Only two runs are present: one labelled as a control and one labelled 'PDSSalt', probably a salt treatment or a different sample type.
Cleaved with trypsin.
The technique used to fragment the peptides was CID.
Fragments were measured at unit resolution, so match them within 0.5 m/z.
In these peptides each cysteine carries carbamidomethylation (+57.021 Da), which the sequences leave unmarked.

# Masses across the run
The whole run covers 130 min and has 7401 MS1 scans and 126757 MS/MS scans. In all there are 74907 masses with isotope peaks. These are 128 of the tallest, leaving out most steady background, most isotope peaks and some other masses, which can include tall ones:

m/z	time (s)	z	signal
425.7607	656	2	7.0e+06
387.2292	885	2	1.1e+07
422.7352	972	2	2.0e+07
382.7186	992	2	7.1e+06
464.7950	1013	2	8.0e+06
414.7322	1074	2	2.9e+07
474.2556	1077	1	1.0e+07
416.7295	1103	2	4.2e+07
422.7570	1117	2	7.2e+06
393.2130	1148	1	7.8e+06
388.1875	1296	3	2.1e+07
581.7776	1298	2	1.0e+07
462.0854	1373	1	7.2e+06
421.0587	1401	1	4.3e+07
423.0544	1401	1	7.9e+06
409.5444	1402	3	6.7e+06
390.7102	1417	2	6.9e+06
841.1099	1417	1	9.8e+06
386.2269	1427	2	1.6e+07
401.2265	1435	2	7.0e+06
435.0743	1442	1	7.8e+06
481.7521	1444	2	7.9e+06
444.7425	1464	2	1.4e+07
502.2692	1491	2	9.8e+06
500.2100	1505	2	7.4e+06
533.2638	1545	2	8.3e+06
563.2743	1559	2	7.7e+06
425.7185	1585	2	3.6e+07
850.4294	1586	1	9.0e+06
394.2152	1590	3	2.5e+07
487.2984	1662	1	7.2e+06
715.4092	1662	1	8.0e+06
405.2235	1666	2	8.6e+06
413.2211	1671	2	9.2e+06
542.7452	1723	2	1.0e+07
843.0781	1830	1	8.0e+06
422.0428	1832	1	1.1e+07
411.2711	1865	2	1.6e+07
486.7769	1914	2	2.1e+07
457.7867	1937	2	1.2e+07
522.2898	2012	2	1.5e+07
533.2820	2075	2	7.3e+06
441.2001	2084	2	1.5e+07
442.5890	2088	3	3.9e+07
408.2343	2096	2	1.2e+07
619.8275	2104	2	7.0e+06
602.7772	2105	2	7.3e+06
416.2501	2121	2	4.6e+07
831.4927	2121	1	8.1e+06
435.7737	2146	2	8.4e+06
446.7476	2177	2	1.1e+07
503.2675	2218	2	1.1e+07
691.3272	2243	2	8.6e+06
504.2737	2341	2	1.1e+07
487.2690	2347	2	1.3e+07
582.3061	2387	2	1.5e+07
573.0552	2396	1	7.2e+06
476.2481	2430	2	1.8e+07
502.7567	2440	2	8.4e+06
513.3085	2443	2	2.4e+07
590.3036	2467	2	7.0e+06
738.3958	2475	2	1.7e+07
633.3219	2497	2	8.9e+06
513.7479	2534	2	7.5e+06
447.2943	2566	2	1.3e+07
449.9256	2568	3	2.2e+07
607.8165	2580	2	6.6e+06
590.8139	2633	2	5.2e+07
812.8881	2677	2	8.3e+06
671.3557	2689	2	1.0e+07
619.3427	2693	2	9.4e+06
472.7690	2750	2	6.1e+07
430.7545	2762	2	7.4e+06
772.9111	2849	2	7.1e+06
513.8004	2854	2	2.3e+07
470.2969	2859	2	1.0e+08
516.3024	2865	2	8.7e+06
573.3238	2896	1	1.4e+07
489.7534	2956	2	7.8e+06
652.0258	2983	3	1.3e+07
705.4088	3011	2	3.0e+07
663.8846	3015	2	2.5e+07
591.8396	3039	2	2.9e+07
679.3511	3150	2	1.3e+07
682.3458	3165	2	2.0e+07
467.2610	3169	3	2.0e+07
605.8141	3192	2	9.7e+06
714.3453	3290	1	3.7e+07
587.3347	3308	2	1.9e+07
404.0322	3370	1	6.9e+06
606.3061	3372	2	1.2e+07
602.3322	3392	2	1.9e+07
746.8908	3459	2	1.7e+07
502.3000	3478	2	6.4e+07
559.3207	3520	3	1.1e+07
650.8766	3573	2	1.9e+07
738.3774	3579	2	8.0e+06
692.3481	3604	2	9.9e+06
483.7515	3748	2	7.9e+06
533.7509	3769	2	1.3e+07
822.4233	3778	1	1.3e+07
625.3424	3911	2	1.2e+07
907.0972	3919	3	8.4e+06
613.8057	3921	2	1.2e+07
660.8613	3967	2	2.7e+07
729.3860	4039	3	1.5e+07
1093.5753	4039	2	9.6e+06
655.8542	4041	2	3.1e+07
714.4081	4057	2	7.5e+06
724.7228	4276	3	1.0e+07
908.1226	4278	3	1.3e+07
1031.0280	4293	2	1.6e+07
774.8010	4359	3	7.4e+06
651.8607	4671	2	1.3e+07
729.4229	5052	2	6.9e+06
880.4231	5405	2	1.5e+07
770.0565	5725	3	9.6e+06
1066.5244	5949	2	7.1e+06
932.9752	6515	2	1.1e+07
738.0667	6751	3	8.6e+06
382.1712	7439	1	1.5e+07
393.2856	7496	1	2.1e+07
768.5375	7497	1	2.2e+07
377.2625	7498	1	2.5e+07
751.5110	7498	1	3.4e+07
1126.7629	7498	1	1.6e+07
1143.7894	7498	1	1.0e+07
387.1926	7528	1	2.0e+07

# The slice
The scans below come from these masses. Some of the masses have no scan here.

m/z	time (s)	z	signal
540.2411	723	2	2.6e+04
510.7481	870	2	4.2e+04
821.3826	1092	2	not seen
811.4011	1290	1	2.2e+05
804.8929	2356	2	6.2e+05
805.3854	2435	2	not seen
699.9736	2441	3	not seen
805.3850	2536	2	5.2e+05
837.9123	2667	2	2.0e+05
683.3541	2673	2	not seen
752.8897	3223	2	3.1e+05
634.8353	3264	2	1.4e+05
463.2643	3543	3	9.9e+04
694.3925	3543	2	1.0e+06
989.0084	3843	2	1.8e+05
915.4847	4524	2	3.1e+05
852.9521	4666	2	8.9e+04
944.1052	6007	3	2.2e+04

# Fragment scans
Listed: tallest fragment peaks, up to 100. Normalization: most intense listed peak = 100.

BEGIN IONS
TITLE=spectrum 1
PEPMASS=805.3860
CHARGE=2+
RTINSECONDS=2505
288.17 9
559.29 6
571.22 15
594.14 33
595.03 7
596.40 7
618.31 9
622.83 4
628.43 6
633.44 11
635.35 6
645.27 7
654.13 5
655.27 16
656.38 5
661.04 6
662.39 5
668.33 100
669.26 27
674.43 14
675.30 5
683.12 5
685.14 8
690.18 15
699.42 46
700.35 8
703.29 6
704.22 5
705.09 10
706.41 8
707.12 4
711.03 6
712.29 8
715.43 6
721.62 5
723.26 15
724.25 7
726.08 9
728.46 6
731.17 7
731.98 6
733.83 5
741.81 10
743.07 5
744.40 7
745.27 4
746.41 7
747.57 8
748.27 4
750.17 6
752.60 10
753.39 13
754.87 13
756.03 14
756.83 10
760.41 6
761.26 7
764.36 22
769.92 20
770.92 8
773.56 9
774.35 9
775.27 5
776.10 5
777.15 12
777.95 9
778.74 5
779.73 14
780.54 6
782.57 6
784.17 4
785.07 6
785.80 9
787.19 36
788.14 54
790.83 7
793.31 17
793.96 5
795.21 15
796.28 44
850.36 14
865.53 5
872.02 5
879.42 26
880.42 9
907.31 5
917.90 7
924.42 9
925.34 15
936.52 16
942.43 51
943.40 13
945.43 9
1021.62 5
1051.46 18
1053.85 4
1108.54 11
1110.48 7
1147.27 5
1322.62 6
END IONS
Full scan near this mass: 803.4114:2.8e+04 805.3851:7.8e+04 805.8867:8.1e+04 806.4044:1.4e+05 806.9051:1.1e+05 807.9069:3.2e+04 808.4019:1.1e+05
Interpretation: VLCEGN(deam)GPNPPADIR (high)
Peak identities: y2 288.17; b5 559.29; y5 571.22; y6 668.33; y6+i 669.26; b6 674.43; b6+i 675.30; y13²⁺ 699.42; a7 703.29; b7 731.17; y14²⁺ 756.03; y7-H2O 764.36; precursor-H2O²⁺ 796.28; y8 879.42; y8+i 880.42; b9-H2O 924.42; b9-NH3 925.34; y9 936.52; b9 942.43; b9+i 943.40; y10 1051.46; y11 1108.54; b13 1322.62

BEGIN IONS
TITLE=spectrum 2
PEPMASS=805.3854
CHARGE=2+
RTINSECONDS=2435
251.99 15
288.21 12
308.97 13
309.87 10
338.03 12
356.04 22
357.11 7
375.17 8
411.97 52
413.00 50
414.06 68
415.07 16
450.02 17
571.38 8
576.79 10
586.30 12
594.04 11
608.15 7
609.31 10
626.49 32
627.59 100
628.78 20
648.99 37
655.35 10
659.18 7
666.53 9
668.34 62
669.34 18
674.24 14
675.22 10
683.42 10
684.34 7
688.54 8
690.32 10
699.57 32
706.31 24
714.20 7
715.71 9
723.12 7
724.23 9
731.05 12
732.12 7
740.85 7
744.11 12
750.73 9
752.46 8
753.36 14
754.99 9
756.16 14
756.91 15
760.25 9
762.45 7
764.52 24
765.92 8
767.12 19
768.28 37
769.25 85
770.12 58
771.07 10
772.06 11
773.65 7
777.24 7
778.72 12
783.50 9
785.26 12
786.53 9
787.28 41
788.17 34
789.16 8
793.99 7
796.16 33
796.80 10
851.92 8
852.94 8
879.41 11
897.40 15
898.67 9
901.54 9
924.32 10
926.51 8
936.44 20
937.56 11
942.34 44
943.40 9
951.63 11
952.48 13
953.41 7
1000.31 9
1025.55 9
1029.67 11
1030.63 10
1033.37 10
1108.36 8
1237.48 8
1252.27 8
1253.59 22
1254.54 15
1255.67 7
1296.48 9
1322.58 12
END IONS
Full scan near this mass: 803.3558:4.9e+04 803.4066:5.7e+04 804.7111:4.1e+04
Same precursor as scan 1. Recurring here: that scan's b9, b13, y2, y5, y6, y8, y9 and y13²⁺.
Interpretation: VLCEGN(deam)GPNPPADIR (fairly high)
Peak identities: y2 288.21; y5 571.38; y6 668.34; y6+i 669.34; b6 674.24; y13²⁺ 699.57; b7-NH3 714.20; precursor-H2O²⁺ 796.16; y8 879.41; b9-H2O 924.32; y9 936.44; y9+i 937.56; b9 942.34; b9+i 943.40; y12 1237.48; b13 1322.58

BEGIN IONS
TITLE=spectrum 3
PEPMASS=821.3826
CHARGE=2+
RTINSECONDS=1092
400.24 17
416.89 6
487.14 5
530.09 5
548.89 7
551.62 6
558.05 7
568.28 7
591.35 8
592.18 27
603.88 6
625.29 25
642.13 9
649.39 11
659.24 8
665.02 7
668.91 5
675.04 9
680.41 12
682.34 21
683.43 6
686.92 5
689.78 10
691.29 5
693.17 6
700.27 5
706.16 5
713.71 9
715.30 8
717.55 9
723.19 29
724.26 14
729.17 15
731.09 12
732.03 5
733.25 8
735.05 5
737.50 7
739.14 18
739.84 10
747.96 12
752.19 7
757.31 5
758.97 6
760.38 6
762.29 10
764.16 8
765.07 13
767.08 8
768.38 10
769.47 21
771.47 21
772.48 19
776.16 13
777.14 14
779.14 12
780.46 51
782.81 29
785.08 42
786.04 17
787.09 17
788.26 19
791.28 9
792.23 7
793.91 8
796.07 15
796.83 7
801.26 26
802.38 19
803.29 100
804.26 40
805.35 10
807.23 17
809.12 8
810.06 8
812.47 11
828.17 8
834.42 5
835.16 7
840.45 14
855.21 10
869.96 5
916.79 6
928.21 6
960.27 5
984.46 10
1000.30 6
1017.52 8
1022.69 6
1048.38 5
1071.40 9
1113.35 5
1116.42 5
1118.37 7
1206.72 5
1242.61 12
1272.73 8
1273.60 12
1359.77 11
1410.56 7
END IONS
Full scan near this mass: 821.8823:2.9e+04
Interpretation: NPASGSGSGSASGGPAPAGR (high)
Peak identities: y4 400.24; y6 568.28; y7 625.29; y17²⁺ 680.41; y8 682.34; y8+i 683.43; b9 715.30; y9 769.47; precursor-H2O²⁺ 812.47; y10 840.45; b12 960.27; y12 984.46; b13 1017.52; y13 1071.40; b16 1242.61; y16 1272.73; y17 1359.77; b18 1410.56

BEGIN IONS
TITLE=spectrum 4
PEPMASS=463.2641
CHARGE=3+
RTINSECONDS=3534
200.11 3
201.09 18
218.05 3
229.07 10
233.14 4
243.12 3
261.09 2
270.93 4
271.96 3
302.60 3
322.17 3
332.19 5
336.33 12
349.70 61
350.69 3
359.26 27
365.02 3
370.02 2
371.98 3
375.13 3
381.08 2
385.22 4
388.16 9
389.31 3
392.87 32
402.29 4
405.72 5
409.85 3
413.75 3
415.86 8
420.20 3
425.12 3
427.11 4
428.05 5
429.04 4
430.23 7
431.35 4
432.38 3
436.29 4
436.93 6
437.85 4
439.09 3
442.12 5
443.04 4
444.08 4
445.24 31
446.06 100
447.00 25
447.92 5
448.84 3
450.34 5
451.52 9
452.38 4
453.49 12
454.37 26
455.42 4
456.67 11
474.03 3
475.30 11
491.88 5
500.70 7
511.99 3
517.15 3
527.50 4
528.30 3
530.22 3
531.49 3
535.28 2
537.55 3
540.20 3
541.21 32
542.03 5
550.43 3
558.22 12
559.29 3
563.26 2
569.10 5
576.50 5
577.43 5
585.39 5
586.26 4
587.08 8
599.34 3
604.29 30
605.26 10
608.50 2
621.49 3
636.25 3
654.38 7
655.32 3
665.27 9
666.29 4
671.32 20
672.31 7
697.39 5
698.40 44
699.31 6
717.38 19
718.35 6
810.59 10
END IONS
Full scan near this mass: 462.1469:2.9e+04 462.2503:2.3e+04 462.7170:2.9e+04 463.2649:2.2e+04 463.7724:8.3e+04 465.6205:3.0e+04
Interpretation: TNVGSVLLESGLAK (high)
Peak identities: y2-NH3 201.09; b7²⁺ 336.33; y7²⁺ 359.26; y4 388.16; y4+i 389.31; b8²⁺ 392.87; y5 475.30; b6-NH3 541.21; b6-NH3+i 542.03; b6 558.22; b6+i 559.29; y6 604.29; y6+i 605.26; b7 671.32; b7+i 672.31; y7 717.38; y7+i 718.35

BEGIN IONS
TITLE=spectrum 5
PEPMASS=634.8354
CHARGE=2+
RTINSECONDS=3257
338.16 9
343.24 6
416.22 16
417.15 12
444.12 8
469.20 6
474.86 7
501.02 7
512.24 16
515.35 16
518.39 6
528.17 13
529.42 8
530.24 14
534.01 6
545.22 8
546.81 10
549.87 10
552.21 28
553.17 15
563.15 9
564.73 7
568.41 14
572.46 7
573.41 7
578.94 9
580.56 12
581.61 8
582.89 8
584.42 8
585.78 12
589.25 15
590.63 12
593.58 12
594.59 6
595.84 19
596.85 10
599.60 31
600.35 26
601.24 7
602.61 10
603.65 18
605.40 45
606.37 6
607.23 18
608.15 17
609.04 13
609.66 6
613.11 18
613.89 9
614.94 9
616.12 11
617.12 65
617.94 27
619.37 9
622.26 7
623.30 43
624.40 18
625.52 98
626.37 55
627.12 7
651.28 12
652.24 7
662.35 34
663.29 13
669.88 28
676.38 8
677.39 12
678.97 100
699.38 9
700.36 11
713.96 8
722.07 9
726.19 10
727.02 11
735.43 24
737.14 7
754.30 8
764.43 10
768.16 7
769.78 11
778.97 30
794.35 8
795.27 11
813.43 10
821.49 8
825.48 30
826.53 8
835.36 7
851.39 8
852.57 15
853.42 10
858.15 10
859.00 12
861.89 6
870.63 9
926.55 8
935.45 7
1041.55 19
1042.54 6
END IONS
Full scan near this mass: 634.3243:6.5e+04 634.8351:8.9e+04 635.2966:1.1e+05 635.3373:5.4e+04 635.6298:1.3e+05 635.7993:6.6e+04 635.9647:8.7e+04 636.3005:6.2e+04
Interpretation: INDTYFVQIR (high)
Peak identities: b3 343.24; y3 416.22; b4 444.12; y4 515.35; b5-H2O 589.25; b5 607.23; precursor-H2O²⁺ 625.52; y5 662.35; y5+i 663.29; b6 754.30; y6 825.48; y6+i 826.53; b7-H2O 835.36; y7 926.55; y8 1041.55; y8+i 1042.54

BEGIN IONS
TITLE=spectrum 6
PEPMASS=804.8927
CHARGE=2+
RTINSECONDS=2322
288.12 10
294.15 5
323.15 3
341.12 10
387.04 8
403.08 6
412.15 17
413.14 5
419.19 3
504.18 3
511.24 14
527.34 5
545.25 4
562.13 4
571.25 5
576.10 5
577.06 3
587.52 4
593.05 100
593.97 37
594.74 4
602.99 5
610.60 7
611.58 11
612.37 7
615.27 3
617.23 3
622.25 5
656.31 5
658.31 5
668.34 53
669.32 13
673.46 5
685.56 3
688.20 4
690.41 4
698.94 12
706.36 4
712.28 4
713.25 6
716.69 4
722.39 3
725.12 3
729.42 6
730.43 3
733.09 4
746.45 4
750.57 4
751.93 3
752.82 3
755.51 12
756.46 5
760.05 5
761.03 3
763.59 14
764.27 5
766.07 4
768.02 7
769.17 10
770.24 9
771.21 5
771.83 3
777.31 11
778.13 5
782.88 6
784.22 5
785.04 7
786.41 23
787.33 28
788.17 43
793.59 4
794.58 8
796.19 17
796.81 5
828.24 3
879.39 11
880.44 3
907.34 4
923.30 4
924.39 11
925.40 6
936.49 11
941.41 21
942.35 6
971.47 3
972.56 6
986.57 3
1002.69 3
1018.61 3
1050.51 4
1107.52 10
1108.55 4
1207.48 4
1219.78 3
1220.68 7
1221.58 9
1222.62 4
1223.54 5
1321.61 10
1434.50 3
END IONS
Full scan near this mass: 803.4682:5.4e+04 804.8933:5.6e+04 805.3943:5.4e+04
Against scan 2, this peptide measures about 0.99 Da lighter. Recurring here: that scan's y2, y5, y6, y8 and y9.
Interpretation: VLCEGNGPNPPADIR (high)
Peak identities: y2 288.12; y5 571.25; b6-NH3 656.31; y6 668.34; y6+i 669.32; y13²⁺ 698.94; b7-H2O 712.28; b7-NH3 713.25; y14²⁺ 755.51; precursor-H2O²⁺ 796.19; y8 879.39; y8+i 880.44; b9-H2O 923.30; b9-NH3 924.39; b9-NH3+i 925.40; y9 936.49; b9 941.41; b9+i 942.35; y10 1050.51; y11 1107.52; y11+i 1108.55; b13 1321.61

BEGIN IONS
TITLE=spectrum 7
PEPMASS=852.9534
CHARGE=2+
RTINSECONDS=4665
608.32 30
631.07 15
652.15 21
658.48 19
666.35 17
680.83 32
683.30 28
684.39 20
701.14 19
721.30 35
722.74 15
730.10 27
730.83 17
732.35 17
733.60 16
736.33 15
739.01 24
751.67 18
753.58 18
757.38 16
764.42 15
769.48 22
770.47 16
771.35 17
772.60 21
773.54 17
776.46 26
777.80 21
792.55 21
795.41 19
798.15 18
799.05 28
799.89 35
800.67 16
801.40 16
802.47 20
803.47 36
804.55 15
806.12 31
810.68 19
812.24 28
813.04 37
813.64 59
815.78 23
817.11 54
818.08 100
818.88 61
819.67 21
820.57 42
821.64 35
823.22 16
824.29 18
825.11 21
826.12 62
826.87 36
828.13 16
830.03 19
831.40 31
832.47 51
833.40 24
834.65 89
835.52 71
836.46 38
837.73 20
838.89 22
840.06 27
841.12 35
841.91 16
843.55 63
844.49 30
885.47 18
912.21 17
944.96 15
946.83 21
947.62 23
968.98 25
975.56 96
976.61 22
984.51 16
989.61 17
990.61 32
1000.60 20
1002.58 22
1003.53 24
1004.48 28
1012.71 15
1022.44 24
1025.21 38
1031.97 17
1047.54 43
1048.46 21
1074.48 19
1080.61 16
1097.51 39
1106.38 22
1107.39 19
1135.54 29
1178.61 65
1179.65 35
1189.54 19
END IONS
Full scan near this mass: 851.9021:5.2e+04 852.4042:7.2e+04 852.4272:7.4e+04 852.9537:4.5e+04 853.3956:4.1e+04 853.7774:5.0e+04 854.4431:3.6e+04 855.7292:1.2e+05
Interpretation: IDQGIMGGLVIEFGQK (high)
Peak identities: y5 608.32; y6 721.30; b9 885.47; b10 984.51; y9 990.61; y10 1047.54; y10+i 1048.46; b11 1097.51; y11 1178.61; y11+i 1179.65

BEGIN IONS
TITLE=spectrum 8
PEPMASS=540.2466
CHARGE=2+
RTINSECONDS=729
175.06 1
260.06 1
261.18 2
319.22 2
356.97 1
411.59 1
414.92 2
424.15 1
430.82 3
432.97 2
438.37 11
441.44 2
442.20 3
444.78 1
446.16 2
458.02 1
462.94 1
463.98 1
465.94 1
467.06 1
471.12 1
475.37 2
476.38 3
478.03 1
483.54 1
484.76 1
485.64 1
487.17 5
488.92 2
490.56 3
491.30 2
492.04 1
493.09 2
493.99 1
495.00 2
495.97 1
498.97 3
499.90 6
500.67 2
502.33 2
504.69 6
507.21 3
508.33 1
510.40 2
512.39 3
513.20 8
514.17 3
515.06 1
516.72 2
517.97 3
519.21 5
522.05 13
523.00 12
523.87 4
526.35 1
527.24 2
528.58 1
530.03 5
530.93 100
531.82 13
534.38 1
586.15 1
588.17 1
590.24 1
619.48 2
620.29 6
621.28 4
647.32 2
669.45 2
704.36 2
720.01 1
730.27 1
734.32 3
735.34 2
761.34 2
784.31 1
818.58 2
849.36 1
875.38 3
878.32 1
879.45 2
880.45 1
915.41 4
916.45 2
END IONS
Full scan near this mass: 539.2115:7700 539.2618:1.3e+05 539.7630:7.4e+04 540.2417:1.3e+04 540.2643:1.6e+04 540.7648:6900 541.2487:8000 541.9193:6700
Interpretation: GFGGGGGAGGGGGSK (high)
Peak identities: y13²⁺ 438.37; y7 519.21; precursor-H2O²⁺ 530.93; y13 875.38; b14-H2O 915.41; b14-H2O+i 916.45

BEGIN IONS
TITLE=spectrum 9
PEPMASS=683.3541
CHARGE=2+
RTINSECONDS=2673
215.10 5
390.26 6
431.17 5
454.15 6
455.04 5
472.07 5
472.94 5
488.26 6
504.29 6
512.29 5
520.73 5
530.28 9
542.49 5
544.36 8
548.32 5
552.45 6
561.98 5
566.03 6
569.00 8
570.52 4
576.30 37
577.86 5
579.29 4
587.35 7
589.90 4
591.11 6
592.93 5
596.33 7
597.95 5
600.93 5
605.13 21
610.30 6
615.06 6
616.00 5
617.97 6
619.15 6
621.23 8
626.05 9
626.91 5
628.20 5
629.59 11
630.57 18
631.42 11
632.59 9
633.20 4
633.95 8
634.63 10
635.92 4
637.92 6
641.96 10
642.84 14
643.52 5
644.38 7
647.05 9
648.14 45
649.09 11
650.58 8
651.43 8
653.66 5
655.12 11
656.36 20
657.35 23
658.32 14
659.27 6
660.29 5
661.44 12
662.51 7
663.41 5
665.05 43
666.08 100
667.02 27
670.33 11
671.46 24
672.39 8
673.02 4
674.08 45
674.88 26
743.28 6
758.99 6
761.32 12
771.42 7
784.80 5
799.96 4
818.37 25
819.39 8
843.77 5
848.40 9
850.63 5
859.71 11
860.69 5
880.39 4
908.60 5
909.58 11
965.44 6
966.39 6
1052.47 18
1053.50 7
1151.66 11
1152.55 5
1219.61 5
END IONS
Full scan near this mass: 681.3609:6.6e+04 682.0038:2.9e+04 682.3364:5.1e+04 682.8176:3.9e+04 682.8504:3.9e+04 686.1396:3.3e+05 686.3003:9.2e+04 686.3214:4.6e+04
Interpretation: TIVSFGGVTNDQK (high)
Peak identities: b2 215.10; y3 390.26; y4 504.29; b5-H2O 530.28; b5 548.32; y11²⁺ 576.30; y5 or b6 605.13; b7-H2O 644.38; precursor-H2O²⁺ 674.08; y7 or b8 761.32; y8 818.37; y8+i 819.39; y9 965.44; y10 1052.47; y10+i 1053.50; y11 1151.66; y11+i 1152.55; b12 1219.61

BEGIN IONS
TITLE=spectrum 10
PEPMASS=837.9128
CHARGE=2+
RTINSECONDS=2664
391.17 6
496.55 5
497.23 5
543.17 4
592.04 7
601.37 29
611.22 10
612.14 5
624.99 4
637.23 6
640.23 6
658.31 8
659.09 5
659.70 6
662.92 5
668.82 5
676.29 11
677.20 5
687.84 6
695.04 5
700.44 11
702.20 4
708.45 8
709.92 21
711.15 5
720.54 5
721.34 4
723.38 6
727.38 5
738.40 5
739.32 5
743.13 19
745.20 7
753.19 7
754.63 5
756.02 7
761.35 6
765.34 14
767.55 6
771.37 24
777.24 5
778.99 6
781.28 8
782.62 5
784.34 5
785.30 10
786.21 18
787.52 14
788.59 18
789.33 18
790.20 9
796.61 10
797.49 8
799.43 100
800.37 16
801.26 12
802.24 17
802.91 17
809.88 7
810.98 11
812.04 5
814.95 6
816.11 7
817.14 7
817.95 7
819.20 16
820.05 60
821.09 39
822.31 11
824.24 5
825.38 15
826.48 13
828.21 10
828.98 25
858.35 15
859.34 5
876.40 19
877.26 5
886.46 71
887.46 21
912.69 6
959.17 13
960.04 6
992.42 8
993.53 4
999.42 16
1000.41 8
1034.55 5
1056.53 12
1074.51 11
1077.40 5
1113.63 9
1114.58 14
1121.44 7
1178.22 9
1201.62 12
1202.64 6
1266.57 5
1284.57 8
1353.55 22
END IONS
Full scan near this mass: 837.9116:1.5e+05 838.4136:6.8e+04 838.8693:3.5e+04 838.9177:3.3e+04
Interpretation: LSGSESDLSPTPLSER (high)
Peak identities: y3 391.17; b6-H2O 543.17; y5 601.37; b7-H2O 658.31; b7 676.29; b7+i 677.20; a8 761.35; b8-H2O 771.37; b8 789.33; b8+i 790.20; y7 799.43; y7+i 800.37; precursor-H2O²⁺ 828.98; b9-H2O 858.35; b9-H2O+i 859.34; b9 876.40; b9+i 877.26; y8 886.46; y8+i 887.46; y9 999.42; y9+i 1000.41; b11-H2O 1056.53; b11 1074.51; y10 1114.58; y11 1201.62; y11+i 1202.64; b13-H2O 1266.57; b13 1284.57

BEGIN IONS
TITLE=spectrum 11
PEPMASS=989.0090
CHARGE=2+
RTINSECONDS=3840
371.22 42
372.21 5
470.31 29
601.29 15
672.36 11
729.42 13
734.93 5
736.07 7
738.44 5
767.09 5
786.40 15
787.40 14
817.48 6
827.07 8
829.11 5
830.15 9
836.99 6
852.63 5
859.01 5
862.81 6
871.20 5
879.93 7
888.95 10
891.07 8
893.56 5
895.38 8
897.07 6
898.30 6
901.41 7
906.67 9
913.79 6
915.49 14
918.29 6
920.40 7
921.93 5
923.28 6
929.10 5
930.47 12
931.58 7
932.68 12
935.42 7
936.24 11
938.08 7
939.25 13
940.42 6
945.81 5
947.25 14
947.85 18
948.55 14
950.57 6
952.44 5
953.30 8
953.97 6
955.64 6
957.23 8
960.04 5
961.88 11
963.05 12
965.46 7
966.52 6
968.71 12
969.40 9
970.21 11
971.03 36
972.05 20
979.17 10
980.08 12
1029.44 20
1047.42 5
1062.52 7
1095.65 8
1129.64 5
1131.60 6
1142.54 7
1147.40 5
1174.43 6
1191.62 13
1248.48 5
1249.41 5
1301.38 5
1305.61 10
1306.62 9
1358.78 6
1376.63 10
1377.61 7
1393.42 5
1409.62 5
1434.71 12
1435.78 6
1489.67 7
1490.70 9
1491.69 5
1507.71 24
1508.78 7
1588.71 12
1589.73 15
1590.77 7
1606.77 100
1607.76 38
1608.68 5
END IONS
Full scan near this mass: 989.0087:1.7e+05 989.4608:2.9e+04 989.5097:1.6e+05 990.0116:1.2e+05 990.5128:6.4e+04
Interpretation: TQVTIEYLNEGGAMVPVR (high)
Peak identities: y3 371.22; y3+i 372.21; y4 470.31; y5 601.29; b6 or y6 672.36; y7 729.42; y8 786.40; b7-H2O 817.48; y9 915.49; b8-H2O 930.47; b8 948.55; precursor-H2O²⁺ 980.08; y10 1029.44; b9 1062.52; y11 1142.54; b10 1191.62; b11 1248.48; b11+i 1249.41; b12 or y12 1305.61; b13 1376.63; b13+i 1377.61; y13 1434.71; y13+i 1435.78; b14-H2O 1489.67; b14-NH3 1490.70; b14-NH3+i 1491.69; b14 1507.71; b14+i 1508.78; b15-H2O 1588.71; b15-NH3 1589.73; b15-NH3+i 1590.77; b15 1606.77; b15+i 1607.76

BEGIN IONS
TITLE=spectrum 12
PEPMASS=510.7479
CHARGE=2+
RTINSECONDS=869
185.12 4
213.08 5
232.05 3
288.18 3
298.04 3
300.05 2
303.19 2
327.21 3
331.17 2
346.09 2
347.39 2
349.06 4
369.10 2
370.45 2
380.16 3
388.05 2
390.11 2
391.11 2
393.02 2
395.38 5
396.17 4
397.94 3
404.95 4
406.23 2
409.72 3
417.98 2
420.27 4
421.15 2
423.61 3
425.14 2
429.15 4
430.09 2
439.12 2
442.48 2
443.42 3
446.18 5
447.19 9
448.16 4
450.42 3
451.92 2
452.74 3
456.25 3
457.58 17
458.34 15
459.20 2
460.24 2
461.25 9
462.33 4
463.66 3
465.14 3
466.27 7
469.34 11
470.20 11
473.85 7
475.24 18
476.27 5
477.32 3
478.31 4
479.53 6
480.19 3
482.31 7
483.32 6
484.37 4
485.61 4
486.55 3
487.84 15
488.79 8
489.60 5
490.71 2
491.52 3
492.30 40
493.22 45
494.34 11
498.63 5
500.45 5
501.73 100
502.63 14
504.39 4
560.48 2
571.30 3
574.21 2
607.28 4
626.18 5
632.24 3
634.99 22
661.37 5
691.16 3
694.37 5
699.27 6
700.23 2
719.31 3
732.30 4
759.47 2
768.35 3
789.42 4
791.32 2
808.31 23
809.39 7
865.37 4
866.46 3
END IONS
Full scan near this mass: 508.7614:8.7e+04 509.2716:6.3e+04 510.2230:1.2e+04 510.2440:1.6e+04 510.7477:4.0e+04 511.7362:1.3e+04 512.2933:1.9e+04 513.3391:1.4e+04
Interpretation: VLNSCGSAGR (high)
Peak identities: a2 185.12; b2 213.08; y2 232.05; y3 303.19; b3 327.21; y5-H2O 429.15; y5 447.19; y5+i 448.16; y9²⁺ 461.25; precursor-H2O²⁺ 501.73; b5 574.21; y6 607.28; y7 694.37; b8 789.42; y8 808.31; y8+i 809.39

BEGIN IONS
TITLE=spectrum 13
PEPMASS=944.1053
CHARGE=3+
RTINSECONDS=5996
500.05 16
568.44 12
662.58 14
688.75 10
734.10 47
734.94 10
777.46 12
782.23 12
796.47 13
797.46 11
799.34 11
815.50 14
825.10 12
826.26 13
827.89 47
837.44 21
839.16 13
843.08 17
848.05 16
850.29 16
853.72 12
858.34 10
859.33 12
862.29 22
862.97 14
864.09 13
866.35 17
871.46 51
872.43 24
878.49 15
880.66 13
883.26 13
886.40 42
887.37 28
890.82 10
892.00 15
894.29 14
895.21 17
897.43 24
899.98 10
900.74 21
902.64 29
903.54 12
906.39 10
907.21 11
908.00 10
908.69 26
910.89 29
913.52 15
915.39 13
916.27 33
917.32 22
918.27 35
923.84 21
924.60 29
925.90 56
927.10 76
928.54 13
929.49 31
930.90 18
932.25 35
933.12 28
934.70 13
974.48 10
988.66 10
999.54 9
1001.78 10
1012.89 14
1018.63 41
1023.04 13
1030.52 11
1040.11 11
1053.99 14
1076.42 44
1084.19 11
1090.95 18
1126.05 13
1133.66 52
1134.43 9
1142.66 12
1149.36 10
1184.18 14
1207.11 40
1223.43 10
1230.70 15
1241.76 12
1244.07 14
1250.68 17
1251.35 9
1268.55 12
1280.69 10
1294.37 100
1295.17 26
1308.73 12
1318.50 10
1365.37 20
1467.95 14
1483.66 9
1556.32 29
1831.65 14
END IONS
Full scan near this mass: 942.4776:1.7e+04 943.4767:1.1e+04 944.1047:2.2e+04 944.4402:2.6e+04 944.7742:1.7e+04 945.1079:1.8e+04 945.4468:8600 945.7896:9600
Interpretation: DQSSFDDFFSGMPWLAIPLEDERK (high)
Peak identities: y12²⁺ 734.10; y13²⁺ or y20-H2O³⁺ 799.34; b14-H2O²⁺ 815.50; y14²⁺ 827.89; y15²⁺ 871.46; y7 886.40; y7+i 887.37; b16²⁺ 916.27; y8 999.54; y17²⁺ 1018.63; y18²⁺ 1076.42; y19²⁺ 1133.66; b20²⁺ 1142.66; y20²⁺ 1207.11; y21²⁺ 1250.68; y22²⁺ 1294.37; b16 1831.65

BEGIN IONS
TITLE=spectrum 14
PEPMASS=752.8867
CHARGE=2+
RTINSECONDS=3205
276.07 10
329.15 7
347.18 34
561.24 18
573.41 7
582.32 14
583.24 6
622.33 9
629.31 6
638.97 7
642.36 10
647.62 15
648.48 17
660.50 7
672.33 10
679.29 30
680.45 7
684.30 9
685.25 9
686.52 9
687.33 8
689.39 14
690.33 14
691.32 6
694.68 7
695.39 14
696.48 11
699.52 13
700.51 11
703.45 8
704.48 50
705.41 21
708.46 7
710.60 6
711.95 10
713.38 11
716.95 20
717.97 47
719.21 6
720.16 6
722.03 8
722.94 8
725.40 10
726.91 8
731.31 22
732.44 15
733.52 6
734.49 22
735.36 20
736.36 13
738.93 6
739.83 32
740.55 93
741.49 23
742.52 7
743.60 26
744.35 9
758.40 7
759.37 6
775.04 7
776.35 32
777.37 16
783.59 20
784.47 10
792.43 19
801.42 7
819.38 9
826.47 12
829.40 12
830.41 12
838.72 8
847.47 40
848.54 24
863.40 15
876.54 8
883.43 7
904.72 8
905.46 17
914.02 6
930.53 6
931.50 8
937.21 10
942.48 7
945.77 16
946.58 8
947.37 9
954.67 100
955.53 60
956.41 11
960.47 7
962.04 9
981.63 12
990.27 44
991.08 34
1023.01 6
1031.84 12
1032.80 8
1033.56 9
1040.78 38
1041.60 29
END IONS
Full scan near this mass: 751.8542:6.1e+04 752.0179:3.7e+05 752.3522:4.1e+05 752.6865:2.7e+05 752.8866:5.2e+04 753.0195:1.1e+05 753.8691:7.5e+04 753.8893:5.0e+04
Interpretation: ALESAGLALGSDAMAK (fairly high)
Peak identities: y6 622.33; b7 642.36; y7 679.29; y7+i 680.45; b8-H2O 695.39; b8 713.38; y8 792.43; b9 826.47; y9 863.40; b10 883.43; a11 942.48; y11 1033.56

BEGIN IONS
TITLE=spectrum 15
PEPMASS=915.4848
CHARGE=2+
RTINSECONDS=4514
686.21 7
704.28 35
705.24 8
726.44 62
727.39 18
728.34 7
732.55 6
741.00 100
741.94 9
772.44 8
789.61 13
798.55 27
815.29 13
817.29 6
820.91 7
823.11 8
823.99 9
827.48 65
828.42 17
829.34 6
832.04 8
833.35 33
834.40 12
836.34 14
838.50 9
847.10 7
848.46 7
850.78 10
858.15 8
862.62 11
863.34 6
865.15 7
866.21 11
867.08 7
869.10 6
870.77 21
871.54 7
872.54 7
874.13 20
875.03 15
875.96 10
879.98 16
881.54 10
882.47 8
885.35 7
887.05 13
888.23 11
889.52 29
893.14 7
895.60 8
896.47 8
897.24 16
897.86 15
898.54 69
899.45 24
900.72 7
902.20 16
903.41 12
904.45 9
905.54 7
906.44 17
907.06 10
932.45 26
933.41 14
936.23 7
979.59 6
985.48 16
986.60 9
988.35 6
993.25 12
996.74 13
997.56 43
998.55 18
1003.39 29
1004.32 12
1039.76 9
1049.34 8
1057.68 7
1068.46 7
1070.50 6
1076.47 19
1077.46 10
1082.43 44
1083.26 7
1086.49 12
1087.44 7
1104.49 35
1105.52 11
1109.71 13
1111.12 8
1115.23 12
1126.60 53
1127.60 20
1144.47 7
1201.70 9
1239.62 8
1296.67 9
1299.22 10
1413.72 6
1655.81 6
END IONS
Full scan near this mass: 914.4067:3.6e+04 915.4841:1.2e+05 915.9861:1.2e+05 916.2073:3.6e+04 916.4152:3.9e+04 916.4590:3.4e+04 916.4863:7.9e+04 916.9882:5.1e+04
Interpretation: SFDPSGLEVATPVLLER (high)
Peak identities: b7-H2O 686.21; b7 704.28; b7+i 705.24; y6 726.44; y6+i 727.39; y14²⁺ 741.00; y15²⁺ 798.55; b8-H2O 815.29; y7 827.48; y7+i 828.42; b8 833.35; b8+i 834.40; y8 898.54; y8+i 899.45; precursor-H2O²⁺ 906.44; b9 932.45; b9+i 933.41; y9-H2O 979.59; b10-H2O 985.48; b10-H2O+i 986.60; y9 997.56; y9+i 998.55; b10 1003.39; b10+i 1004.32; a11 1076.47; b11-H2O 1086.49; b11-H2O+i 1087.44; b11 1104.49; b11+i 1105.52; y10 1126.60; y10+i 1127.60; b12 1201.70; y11 1239.62; y12 1296.67; b14 1413.72; b16 1655.81

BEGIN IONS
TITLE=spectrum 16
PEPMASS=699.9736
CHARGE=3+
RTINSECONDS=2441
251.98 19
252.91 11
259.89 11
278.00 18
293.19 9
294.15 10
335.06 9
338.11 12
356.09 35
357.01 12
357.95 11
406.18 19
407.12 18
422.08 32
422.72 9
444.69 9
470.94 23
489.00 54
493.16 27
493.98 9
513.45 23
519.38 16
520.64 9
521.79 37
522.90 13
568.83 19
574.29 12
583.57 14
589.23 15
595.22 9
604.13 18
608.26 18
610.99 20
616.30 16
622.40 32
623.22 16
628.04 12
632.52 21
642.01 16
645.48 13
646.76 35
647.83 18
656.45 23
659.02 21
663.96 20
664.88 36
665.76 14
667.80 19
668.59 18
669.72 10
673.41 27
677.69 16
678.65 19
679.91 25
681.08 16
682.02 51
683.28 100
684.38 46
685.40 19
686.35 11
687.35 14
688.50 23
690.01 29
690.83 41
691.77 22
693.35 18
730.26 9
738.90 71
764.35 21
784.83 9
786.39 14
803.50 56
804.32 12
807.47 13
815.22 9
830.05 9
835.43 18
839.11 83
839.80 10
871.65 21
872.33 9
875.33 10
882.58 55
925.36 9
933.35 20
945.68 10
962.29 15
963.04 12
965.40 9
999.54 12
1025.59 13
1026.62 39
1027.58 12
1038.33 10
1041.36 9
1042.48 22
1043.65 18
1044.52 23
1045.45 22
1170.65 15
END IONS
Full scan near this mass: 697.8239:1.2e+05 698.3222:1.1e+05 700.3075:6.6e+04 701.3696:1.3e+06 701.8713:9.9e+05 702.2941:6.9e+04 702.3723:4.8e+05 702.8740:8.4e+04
Interpretation: DHPGCTAQPDLAAAAEASCR (high)
Peak identities: y2 335.06; y3 422.08; y4 493.16; y4+i 493.98; y12²⁺ 616.30; y5 622.40; y5+i 623.22; b12²⁺ 632.52; b13²⁺ 667.80; y6 693.35; b15²⁺ 738.90; y7 764.35; b16²⁺ 803.50; y8 835.43; b17²⁺ 839.11; b18²⁺ 882.58; b19²⁺ 962.29

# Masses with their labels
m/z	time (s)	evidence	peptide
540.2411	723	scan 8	GFGGGGGAGGGGGSK
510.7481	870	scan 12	VLNSCGSAGR
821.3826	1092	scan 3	NPASGSGSGSASGGPAPAGR
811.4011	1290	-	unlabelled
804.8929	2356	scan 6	VLCEGNGPNPPADIR
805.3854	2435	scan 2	VLCEGN(deam)GPNPPADIR
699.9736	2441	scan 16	DHPGCTAQPDLAAAAEASCR
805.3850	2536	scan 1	VLCEGN(deam)GPNPPADIR
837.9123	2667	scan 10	LSGSESDLSPTPLSER
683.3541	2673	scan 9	TIVSFGGVTNDQK
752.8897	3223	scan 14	ALESAGLALGSDAMAK
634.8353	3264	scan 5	INDTYFVQIR
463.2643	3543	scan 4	TNVGSVLLESGLAK
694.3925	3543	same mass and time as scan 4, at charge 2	TNVGSVLLESGLAK
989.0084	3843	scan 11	TQVTIEYLNEGGAMVPVR
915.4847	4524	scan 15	SFDPSGLEVATPVLLER
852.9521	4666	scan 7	IDQGIMGGLVIEFGQK
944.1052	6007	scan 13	DQSSFDDFFSGMPWLAIPLEDERK